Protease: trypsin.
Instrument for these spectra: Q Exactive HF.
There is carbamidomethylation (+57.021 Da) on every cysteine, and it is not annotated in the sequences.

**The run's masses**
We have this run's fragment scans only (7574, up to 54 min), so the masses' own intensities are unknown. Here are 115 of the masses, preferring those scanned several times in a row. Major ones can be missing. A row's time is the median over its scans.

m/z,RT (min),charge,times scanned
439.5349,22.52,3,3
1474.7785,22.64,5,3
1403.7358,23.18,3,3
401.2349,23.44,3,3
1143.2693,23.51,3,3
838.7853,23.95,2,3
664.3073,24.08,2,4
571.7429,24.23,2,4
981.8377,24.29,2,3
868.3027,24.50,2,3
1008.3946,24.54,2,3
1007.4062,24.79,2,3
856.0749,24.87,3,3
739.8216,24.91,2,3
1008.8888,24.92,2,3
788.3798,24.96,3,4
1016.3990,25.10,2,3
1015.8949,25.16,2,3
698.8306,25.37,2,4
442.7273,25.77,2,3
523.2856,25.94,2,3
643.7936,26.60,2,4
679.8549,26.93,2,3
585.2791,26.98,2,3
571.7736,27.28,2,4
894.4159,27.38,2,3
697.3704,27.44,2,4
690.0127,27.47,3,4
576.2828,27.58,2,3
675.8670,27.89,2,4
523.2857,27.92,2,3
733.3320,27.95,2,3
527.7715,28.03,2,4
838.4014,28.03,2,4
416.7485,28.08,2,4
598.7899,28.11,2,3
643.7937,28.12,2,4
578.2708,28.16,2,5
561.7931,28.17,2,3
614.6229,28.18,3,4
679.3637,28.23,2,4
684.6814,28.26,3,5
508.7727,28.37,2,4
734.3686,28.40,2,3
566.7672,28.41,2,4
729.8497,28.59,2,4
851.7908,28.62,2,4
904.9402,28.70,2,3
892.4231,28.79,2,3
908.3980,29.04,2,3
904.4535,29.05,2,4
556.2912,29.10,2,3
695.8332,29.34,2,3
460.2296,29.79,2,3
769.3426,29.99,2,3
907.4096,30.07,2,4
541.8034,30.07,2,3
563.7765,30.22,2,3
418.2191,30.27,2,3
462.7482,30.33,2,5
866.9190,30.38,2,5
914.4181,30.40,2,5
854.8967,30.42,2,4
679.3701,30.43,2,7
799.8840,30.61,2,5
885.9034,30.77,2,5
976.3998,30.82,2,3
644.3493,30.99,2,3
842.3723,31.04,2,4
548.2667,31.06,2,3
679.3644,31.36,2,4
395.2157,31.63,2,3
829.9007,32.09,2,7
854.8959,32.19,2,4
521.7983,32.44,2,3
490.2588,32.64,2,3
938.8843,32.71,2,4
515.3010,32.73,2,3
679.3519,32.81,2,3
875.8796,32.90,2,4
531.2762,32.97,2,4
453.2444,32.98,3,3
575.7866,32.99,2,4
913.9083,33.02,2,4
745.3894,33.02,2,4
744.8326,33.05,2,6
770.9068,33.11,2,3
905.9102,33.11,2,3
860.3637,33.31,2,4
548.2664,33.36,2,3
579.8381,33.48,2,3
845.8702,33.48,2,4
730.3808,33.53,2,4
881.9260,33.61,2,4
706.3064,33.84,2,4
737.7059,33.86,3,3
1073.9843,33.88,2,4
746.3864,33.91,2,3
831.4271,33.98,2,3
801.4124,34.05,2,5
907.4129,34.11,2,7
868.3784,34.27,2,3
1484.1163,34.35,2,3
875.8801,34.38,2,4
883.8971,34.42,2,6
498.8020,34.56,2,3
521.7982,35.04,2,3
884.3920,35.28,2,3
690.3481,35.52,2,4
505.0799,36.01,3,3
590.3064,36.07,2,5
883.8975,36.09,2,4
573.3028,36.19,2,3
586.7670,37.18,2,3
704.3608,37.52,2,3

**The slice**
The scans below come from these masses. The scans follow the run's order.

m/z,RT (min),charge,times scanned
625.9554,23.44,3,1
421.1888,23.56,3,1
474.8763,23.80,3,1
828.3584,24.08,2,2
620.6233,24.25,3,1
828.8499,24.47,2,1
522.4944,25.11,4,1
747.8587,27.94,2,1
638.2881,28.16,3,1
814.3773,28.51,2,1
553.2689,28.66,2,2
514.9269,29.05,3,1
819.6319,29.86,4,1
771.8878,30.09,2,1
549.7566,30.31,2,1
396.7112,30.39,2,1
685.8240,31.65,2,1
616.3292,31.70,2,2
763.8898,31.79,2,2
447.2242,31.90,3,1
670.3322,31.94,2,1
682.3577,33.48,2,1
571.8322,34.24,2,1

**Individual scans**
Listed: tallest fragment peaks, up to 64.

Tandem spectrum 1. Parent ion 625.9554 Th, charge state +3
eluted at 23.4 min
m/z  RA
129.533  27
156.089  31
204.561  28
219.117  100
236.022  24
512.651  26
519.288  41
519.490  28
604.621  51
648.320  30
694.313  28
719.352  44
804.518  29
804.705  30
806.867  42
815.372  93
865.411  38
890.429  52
Labelled peaks:
mz,ion
219.117,a2
519.288,y4
604.621,p-CH4SO 3+
648.320,y5
694.313,y13 2+
806.867,y15-NH3 2+
815.372,y15 2+
890.429,y8
Putative IDs:
#1 M(ox)VELSHDSAGNAEDTKR | 90%

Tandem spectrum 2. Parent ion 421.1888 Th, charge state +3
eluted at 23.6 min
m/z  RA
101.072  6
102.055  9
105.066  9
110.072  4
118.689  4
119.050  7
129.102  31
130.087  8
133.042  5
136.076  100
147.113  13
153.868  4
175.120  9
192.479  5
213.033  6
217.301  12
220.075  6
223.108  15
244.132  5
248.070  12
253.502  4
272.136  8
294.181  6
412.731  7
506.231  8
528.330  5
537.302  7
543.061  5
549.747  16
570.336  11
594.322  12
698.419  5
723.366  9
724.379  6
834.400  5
Labelled peaks:
mz,ion
101.072,imm Q
102.055,imm E
129.102,y1-H2O
130.087,y1-NH3
133.042,imm C(cam)
136.076,imm Y
147.113,y1
220.075,internal-SC-CO
223.108,a2
248.070,internal-SC
294.181,y2
506.231,y8 2+
537.302,y4
549.747,y9 2+
594.322,y5
723.366,y6
834.400,y7-NH3
Putative IDs:
#1 YSCQEGDKFK | 99%

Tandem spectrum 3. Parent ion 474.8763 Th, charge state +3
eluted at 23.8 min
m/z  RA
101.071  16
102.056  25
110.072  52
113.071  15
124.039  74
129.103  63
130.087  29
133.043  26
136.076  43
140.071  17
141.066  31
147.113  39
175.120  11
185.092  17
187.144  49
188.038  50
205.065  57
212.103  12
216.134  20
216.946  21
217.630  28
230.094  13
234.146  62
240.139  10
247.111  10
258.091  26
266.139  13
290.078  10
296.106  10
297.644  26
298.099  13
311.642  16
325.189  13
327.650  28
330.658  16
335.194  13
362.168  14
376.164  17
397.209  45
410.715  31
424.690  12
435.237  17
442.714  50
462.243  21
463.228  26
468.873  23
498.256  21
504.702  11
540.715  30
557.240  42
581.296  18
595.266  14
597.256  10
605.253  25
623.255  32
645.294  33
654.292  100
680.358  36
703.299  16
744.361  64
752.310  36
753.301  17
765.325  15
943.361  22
Labelled peaks:
mz,ion
101.071,a1
102.056,imm E
110.072,imm H
129.103,y1-H2O
130.087,y1-NH3
133.043,imm C(cam)
136.076,imm Y
147.113,y1
212.103,b2-H2O
216.134,y2-H2O
230.094,internal-PC-CO
234.146,y2
258.091,internal-PC
298.099,internal-HC
311.642,b5-H2O 2+
325.189,b3-H2O
327.650,y5 2+
376.164,b6-H2O 2+
397.209,y3
424.690,b7-H2O 2+
462.243,b4-H2O
463.228,b4-NH3
468.873,p-H2O 3+
504.702,b8-H2O 2+
540.715,y8 2+
557.240,y4
597.256,y9 2+
623.255,b5-NH3
654.292,y5
752.310,b6-NH3
765.325,y6-H2O
943.361,y7
Putative IDs:
#1 QTIHCEPCYSK | 99%
Another precursor seems to contribute: GM(ox)VM(ox)YTSK, charge 2, m/z 474.71; its peaks: b2 205.065, y3 335.194, y4 498.256, y5 645.294, y6 744.361

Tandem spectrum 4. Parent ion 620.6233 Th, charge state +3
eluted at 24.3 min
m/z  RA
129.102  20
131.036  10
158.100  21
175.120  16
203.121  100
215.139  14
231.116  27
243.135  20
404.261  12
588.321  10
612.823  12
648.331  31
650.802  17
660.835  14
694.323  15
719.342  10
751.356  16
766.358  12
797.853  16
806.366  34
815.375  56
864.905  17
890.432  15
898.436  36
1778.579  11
Against scan 1, this peptide measures about 16.00 Da lighter. The peaks in common include that scan's y5, y8 and y15 2+.
Labelled peaks:
mz,ion
175.120,y1
203.121,a2
215.139,internal-EL-CO
231.116,b2
243.135,internal-EL
404.261,y3
648.331,y5
650.802,y12 2+
806.366,y15-H2O 2+
815.375,y15 2+
864.905,y16 2+
890.432,y8
Putative IDs:
#1 MVELSHDSAGNAEDTKR | 99%

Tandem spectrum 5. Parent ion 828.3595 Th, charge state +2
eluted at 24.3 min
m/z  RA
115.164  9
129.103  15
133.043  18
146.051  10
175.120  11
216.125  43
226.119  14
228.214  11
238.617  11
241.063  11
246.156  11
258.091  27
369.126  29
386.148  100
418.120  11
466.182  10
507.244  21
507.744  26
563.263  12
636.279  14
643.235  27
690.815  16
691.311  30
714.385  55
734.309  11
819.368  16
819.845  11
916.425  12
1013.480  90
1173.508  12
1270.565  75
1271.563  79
Labelled peaks:
mz,ion
129.103,y1-H2O
133.043,a1
226.119,internal-PQ
258.091,b2
369.126,b3-NH3
386.148,b3
466.182,b4-NH3
507.244,y8 2+
507.744,y8 2+ iso1
563.263,y4
643.235,b5
691.311,y5
819.368,y6
819.845,p-NH3 2+
916.425,y7
1013.480,y8
1173.508,y9
1270.565,y10
1271.563,y10 iso1
Putative IDs:
#1 CPQPCPPQQCQQK | 99%

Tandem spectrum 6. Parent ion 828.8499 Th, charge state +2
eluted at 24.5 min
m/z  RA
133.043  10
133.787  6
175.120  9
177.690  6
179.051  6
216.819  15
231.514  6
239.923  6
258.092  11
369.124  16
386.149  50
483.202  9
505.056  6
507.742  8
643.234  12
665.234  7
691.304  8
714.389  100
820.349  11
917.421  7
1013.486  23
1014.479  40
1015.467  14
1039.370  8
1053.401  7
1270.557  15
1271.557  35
Labelled peaks:
mz,ion
133.043,a1
258.092,b2
369.124,b3-NH3
386.149,b3
483.202,b4
507.742,y8 2+
643.234,b5
820.349,y6
917.421,y7
1014.479,y8
1271.557,y10
Putative IDs:
#1 CPQPCPPQ(deam)QCQQK | 25%
#2 CPQPCPPQQCQQ(deam)K | 25%
#3 CPQPCPPQQ(deam)CQQK | 25%
#4 CPQPCPPQQCQ(deam)QK | 20%
Localization is not certain.

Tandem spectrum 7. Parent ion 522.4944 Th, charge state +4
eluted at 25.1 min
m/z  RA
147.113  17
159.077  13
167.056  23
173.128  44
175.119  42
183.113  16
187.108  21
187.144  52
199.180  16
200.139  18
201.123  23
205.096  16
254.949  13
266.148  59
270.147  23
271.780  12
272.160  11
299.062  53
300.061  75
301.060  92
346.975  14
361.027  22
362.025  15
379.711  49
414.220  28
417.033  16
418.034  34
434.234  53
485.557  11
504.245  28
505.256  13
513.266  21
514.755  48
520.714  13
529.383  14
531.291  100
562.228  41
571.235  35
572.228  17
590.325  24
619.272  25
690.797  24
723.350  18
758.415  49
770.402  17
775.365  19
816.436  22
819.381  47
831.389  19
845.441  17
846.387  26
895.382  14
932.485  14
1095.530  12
Labelled peaks:
mz,ion
175.119,y1
266.148,y5 2+
272.160,internal-TIG
434.234,y4
520.714,b9 2+
531.291,y5
562.228,b10-H2O 2+
571.235,b10 2+
619.272,b11-NH3 2+
690.797,b13-H2O 2+
Putative IDs:
#1 SSSDHHFNQTIGSASPSTAR | 90%

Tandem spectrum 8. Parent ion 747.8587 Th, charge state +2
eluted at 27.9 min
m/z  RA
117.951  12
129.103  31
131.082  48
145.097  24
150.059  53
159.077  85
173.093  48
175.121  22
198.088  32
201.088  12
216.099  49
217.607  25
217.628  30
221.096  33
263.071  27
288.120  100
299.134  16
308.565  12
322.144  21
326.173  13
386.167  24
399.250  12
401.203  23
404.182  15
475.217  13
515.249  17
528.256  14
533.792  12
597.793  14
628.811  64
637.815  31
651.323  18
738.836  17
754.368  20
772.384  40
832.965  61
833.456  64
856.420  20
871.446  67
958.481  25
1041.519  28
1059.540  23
Labelled peaks:
mz,ion
131.082,a2
145.097,internal-TA-CO
150.059,y1
159.077,b2
173.093,internal-TA
198.088,internal-TN-H2O
201.088,internal-AE
216.099,internal-TN
221.096,y2
288.120,b3
322.144,y3
401.203,b4
515.249,b5
628.811,b12-H2O 2+
637.815,b12 2+
754.368,b7-H2O
772.384,b7
871.446,b8
958.481,b9
1041.519,b10-H2O
1059.540,b10
Putative IDs:
#1 SAELNKEVSTNTAM | 99%

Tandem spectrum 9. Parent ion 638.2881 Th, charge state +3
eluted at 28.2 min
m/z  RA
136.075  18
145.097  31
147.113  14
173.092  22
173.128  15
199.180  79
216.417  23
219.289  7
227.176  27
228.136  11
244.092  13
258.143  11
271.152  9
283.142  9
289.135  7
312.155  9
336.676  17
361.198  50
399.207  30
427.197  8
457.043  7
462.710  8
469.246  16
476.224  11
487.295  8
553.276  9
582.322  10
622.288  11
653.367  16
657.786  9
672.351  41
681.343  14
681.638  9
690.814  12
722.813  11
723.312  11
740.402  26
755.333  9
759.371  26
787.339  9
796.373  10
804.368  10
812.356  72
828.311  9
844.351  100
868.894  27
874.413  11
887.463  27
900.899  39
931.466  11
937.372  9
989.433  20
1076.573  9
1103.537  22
Labelled peaks:
mz,ion
244.092,internal-DGA
271.152,b2
283.142,internal-QPG
312.155,internal-PVD
336.676,y5 2+
361.198,y2
399.207,b3
427.197,b8 2+
462.710,b9 2+
476.224,y3
553.276,b5
672.351,y5
681.343,b6
759.371,y6
796.373,b7
874.413,y7
989.433,y8
Putative IDs:
#1 NRQPGQDGADDSPVDWR | 99%

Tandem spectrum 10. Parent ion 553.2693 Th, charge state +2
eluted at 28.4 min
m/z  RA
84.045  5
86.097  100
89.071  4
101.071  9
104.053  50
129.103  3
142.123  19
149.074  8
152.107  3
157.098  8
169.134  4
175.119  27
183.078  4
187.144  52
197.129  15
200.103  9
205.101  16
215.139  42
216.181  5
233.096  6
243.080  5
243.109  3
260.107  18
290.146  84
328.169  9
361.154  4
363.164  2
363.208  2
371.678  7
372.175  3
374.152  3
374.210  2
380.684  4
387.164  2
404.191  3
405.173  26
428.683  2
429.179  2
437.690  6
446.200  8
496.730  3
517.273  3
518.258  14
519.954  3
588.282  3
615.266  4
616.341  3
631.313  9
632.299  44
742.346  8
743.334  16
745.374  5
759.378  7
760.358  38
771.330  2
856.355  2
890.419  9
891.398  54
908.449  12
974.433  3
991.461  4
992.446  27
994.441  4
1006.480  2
Labelled peaks:
mz,ion
84.045,imm E-H2O
86.097,imm L/I
101.071,imm Q
175.119,y1
361.154,b3
372.175,internal-LEE
374.210,y3
496.730,y8 2+
615.266,y5-NH3
632.299,y5
745.374,y6
974.433,y8-H2O
992.446,y8
Putative IDs:
#1 LCSLEEAQR | 95%
Another precursor seems to contribute: ITMQNLNDR, charge 2, m/z 552.78; its peaks: b2 215.139, y2 290.146, y3 404.191, y4 517.273, b5 588.282, y5 631.313, y6 759.378, y7 890.419, y8 991.461

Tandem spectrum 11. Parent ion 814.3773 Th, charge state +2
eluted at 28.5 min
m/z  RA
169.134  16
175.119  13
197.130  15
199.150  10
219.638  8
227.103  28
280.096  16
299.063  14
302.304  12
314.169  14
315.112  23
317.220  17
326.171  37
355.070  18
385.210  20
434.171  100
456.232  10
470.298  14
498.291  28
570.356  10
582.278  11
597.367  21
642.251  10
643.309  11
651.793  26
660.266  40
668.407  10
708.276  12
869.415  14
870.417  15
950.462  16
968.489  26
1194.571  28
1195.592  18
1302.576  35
Labelled peaks:
mz,ion
169.134,a2
197.130,b2
227.103,internal-PE
280.096,y2
315.112,internal-PGC
326.171,b3
434.171,y4
642.251,y6-H2O
651.793,y12 2+
660.266,y6
869.415,b8
870.417,b8 iso1
968.489,b9
1194.571,b11
1302.576,y12
Putative IDs:
#1 VPEPGCTKVPEPGCT | 90%

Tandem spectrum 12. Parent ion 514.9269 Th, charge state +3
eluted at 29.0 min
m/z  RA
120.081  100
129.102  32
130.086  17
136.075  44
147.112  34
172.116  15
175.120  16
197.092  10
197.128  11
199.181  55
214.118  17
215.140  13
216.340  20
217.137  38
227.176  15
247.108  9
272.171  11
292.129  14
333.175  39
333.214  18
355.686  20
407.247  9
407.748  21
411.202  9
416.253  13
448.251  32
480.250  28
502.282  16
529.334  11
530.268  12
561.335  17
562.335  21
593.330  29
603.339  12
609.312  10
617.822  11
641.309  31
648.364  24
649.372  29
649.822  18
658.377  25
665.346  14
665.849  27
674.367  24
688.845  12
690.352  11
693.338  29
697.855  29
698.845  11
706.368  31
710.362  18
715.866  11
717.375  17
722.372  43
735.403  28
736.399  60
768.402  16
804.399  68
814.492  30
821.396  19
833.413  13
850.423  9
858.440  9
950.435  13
Labelled peaks:
mz,ion
129.102,y1-H2O
130.086,y1-NH3
136.075,imm Y
147.112,y1
217.137,a2
333.214,y3
411.202,b6 2+
416.253,y4-CH4SO
480.250,y4
502.282,a4
529.334,y5-CH4SO
530.268,b4
593.330,y5
617.822,y10-CH4SO 2+
641.309,y10-NH3 2+
649.822,y10 2+
658.377,y6-CH4SO
665.346,a5
674.367,y11-CH4SO 2+
693.338,b5
697.855,y11-NH3 2+
706.368,y11 2+
722.372,y6
821.396,b6
833.413,y7-NH3
850.423,y7
950.435,b7
Putative IDs:
#1 MLREYQELM(ox)SVK | 99%
Another precursor seems to contribute: SGFSSISVSR, charge 2, m/z 513.76; its peaks: y1 175.120, b3 292.129, y4 448.251, y5 561.335, y6 648.364, y7 735.403

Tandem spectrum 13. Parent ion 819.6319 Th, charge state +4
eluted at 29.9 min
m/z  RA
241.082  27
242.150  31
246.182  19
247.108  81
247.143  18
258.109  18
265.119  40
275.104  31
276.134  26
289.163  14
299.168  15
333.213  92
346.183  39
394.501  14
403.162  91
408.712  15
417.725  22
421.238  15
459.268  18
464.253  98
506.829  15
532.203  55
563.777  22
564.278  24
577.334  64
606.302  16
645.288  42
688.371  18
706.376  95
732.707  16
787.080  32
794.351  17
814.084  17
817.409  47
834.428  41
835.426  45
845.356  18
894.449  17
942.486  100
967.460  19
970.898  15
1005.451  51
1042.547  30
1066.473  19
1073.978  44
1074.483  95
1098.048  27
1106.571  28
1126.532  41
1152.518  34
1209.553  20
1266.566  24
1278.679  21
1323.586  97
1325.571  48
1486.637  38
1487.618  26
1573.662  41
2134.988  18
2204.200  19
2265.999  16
Labelled peaks: nothing assigned
Putative IDs: no confident match

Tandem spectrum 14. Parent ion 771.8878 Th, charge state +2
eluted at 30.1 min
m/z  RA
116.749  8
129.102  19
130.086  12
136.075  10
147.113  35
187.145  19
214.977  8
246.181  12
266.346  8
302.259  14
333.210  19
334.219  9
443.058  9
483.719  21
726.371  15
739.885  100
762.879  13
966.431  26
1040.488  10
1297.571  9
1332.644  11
Labelled peaks:
mz,ion
129.102,y1-H2O
130.086,y1-NH3
136.075,imm Y
147.113,y1
246.181,y2
333.210,y3
483.719,b7 2+
739.885,p-CH4SO 2+
762.879,p-H2O 2+
966.431,b7
1297.571,b10
Putative IDs:
#1 M(ox)LREYQELMSVK | 90%

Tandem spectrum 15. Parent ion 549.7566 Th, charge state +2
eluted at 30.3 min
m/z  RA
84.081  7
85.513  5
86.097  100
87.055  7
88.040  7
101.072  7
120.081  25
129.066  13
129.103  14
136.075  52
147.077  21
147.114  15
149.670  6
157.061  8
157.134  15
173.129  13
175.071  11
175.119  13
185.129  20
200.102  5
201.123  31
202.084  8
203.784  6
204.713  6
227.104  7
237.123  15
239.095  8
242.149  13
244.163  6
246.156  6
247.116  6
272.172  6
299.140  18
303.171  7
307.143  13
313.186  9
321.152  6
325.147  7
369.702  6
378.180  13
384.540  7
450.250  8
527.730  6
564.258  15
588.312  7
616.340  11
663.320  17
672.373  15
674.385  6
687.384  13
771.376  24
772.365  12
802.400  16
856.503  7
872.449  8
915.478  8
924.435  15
Labelled peaks:
mz,ion
84.081,imm K-NH3
120.081,imm F
129.103,y1-H2O
147.077,a2
147.114,y1
157.061,b2-H2O
175.071,b2
202.084,internal-SGG
307.143,y2
378.180,y3
564.258,y4
663.320,y5
924.435,y8
Putative IDs:
#1 SSGGFVWACK | 99%

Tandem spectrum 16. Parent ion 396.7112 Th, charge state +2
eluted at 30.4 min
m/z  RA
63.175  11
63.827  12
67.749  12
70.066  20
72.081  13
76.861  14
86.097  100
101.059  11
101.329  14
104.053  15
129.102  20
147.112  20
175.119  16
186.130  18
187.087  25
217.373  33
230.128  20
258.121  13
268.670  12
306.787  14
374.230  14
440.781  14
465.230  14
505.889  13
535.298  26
Labelled peaks:
mz,ion
70.066,imm P
129.102,y1-H2O
147.112,y1
230.128,a2
258.121,b2
535.298,y5
Putative IDs:
#1 WAGPPHK | 70%
#2 something unlisted | 30%

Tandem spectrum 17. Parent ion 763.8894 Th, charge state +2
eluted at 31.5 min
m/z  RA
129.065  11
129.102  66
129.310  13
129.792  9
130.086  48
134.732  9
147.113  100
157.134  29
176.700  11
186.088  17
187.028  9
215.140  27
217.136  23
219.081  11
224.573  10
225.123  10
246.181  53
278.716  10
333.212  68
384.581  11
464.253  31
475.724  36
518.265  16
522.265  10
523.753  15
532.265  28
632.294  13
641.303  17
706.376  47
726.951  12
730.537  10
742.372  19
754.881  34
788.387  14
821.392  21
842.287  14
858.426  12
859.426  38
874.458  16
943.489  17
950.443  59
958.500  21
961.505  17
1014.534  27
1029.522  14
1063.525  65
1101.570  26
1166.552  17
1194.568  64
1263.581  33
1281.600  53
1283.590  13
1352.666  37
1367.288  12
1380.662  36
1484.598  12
Relative to scan 12, the neutral mass is about 15.99 Da lighter. The peaks in common include that scan's b6, b7, y1 and y3. Shifted by that mass: scan 12's y4 to 464.253, y6 to 706.376.
Labelled peaks:
mz,ion
129.102,y1-H2O
130.086,y1-NH3
147.113,y1
217.136,a2
219.081,internal-MS
246.181,y2
333.212,y3
464.253,y4
475.724,b7 2+
523.753,b8-NH3 2+
532.265,b8 2+
632.294,b10-H2O 2+
641.303,b10 2+
706.376,y6
754.881,p-H2O 2+
821.392,b6
950.443,b7
1063.525,b8
1194.568,b9
1263.581,b10-H2O
1281.600,b10
1352.666,a11
1380.662,b11
Putative IDs:
#1 MLREYQELMSVK | 99%

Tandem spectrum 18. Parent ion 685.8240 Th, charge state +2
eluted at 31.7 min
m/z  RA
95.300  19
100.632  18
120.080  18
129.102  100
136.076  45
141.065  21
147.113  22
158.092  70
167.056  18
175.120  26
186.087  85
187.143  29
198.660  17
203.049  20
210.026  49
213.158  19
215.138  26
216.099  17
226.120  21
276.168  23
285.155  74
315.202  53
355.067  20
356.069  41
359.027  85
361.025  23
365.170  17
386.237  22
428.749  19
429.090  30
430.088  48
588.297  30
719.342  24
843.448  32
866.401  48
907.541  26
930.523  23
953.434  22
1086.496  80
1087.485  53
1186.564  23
Labelled peaks:
mz,ion
120.080,imm F
129.102,y1-H2O
136.076,imm Y
147.113,y1
158.092,a2
186.087,b2
285.155,b3
315.202,y3
386.237,y4
588.297,y6
719.342,y7
866.401,y8
1086.496,y10
Putative IDs:
#1 NAVGYFMSDAPAK | 99%

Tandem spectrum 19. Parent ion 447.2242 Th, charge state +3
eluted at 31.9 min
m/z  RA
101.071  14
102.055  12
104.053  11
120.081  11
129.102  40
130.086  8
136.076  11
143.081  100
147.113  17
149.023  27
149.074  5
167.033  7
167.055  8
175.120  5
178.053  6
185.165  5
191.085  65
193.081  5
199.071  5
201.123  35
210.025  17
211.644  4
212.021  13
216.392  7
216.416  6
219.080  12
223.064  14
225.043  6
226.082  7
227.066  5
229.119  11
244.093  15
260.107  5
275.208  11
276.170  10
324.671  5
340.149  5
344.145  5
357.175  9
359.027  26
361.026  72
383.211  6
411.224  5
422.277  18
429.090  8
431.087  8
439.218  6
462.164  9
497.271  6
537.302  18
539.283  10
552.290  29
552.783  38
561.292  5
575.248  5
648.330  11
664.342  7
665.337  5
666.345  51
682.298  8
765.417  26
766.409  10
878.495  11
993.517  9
Labelled peaks:
mz,ion
101.071,imm Q
102.055,imm E
104.053,imm M
120.081,imm F
129.102,y1-H2O
130.086,y1-NH3
147.113,y1
191.085,a2
211.644,y3 2+
219.080,b2
275.208,y2
324.671,y5-H2O 2+
344.145,internal-VED
357.175,internal-QDL
383.211,y6 2+
422.277,y3
462.164,b4
497.271,y8 2+
537.302,y4
552.290,y9-H2O 2+
552.783,y9-NH3 2+
561.292,y9 2+
575.248,b5
648.330,y5-H2O
666.345,y5
765.417,y6
878.495,y7
993.517,y8
Putative IDs:
#1 SMQDLVEDFKK | 99%

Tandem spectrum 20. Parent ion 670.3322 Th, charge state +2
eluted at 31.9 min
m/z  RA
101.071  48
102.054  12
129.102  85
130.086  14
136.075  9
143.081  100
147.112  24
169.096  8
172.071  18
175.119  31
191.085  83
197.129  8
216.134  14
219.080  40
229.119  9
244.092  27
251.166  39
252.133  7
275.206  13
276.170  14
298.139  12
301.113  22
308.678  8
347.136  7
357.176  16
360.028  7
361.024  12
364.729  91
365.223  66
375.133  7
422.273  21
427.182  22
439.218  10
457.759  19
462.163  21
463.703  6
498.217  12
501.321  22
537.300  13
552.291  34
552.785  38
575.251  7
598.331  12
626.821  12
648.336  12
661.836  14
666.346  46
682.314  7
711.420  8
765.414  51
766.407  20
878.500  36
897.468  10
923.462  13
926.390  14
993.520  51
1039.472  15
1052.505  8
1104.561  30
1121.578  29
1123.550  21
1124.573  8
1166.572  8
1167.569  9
Same neutral mass as scan 19, in a different charge state and at about the same time. Recurring here: that scan's y1, y2, y3, y4, y5, y6, y7 and y8.
Labelled peaks:
mz,ion
101.071,imm Q
102.054,imm E
129.102,y1-H2O
130.086,y1-NH3
147.112,y1
191.085,a2
219.080,b2
275.206,y2
347.136,b3
357.176,internal-QDL
375.133,internal-MQD
422.273,y3
462.163,b4
537.300,y4
552.291,y9-H2O 2+
552.785,y9-NH3 2+
575.251,b5
626.821,y10 2+
648.336,y5-H2O
666.346,y5
765.414,y6
878.500,y7
993.520,y8
1104.561,y9-NH3
1121.578,y9
Putative IDs:
#1 SMQDLVEDFKK | 99%

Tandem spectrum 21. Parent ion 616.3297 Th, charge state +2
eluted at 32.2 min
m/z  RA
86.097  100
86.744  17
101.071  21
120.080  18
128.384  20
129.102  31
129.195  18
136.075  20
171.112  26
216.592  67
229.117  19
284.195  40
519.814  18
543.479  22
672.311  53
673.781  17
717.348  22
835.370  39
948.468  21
Labelled peaks:
mz,ion
86.097,imm L/I
129.102,y1-H2O
136.075,imm Y
171.112,b2
284.195,b3
672.311,y7
835.370,y8
Putative IDs:
#1 GILLYGPPGCGK | 90%

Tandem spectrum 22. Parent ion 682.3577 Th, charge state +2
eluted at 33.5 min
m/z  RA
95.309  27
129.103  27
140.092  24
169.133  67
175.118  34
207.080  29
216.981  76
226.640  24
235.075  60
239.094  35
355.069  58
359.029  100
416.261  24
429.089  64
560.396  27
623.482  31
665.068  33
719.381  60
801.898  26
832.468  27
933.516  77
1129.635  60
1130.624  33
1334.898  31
Labelled peaks:
mz,ion
175.118,y1
207.080,a2
235.075,b2
719.381,y6
832.468,y7
933.516,y8
1129.635,y10
Putative IDs:
#1 M(ox)SPVTIALISCR | 90%

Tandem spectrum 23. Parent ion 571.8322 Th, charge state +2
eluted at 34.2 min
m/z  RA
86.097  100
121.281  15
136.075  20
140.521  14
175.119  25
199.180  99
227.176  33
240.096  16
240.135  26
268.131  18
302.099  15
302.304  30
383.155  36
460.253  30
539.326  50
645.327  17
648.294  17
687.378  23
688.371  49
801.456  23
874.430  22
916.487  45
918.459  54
Labelled peaks:
mz,ion
86.097,imm L/I
136.075,imm Y
175.119,y1
199.180,a2
227.176,b2
539.326,y5
801.456,y7
916.487,y8
Putative IDs:
#1 IIDYVPIGPR | 85%
#2 LLDYVPIGPR | 5%
Leucine and isoleucine cannot be told apart here.

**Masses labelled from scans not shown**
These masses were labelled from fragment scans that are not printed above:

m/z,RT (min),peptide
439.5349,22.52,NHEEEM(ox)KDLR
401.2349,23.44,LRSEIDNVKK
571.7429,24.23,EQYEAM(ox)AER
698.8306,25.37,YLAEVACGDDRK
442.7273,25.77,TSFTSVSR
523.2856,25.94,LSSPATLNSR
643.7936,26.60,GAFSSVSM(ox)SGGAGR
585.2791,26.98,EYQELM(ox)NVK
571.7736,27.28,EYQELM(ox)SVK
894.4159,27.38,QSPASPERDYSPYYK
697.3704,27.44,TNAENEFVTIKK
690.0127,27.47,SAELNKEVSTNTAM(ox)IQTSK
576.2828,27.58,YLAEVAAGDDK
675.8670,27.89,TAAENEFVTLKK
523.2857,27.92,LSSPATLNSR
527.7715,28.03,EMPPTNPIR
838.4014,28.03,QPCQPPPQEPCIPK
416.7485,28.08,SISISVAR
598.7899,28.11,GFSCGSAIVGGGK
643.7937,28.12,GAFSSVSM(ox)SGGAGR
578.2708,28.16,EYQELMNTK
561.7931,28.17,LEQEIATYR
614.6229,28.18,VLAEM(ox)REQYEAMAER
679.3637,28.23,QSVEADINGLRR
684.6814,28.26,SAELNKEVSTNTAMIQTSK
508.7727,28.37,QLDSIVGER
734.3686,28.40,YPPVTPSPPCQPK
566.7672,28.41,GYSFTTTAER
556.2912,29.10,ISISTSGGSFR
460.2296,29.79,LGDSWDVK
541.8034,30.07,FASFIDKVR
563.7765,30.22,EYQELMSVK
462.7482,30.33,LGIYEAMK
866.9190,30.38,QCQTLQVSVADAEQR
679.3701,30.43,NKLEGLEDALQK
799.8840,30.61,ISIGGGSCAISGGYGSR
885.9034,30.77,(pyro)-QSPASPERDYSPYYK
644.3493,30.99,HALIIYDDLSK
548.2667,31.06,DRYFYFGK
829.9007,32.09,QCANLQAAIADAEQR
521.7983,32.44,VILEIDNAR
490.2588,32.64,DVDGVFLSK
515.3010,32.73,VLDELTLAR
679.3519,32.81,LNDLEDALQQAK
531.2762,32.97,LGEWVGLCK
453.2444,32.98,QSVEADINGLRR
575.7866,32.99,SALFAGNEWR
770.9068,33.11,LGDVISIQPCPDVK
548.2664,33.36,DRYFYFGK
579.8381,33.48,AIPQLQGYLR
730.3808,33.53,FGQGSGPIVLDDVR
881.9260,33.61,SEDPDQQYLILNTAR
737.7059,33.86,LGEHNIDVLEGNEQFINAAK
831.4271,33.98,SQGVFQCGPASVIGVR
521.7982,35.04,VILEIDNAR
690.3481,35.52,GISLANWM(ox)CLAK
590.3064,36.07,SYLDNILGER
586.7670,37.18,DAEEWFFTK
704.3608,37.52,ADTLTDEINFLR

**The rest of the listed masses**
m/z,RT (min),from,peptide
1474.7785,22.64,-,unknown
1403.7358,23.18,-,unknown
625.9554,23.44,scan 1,M(ox)VELSHDSAGNAEDTKR
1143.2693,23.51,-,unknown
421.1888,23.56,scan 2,YSCQEGDKFK
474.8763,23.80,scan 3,QTIHCEPCYSK
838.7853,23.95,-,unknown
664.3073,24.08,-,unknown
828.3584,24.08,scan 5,CPQPCPPQQCQQK
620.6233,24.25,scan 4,MVELSHDSAGNAEDTKR
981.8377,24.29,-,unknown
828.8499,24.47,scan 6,CPQPCPPQ(deam)QCQQK (site uncertain)
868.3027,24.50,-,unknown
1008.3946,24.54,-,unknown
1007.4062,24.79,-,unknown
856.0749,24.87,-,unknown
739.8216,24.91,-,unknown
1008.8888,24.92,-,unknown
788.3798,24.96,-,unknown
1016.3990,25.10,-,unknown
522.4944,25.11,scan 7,SSSDHHFNQTIGSASPSTAR
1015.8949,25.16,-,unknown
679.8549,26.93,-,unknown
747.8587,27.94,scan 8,SAELNKEVSTNTAM
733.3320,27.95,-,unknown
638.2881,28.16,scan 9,NRQPGQDGADDSPVDWR
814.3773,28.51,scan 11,VPEPGCTKVPEPGCT
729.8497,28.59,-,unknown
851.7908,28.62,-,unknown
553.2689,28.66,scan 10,LCSLEEAQR
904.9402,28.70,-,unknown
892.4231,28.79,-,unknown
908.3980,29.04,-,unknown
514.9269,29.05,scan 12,MLREYQELM(ox)SVK
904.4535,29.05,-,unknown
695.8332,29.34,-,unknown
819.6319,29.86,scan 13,unknown
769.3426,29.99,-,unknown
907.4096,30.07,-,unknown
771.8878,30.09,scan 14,M(ox)LREYQELMSVK
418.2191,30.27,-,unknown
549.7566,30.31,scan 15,SSGGFVWACK
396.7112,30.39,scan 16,WAGPPHK (uncertain)
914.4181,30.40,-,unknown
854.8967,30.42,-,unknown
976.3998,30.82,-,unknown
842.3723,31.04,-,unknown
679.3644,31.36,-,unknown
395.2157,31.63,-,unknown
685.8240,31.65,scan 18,NAVGYFMSDAPAK
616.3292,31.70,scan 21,GILLYGPPGCGK
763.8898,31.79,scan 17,MLREYQELMSVK
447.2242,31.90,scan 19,SMQDLVEDFKK
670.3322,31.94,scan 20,SMQDLVEDFKK
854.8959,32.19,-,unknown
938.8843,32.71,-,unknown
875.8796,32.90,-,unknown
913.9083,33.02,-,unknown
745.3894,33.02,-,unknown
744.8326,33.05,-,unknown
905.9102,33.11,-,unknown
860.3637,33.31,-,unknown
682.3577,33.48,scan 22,M(ox)SPVTIALISCR
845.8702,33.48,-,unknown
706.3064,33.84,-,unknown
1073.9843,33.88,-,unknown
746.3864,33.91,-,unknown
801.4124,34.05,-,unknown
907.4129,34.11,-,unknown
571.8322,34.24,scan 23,IIDYVPIGPR
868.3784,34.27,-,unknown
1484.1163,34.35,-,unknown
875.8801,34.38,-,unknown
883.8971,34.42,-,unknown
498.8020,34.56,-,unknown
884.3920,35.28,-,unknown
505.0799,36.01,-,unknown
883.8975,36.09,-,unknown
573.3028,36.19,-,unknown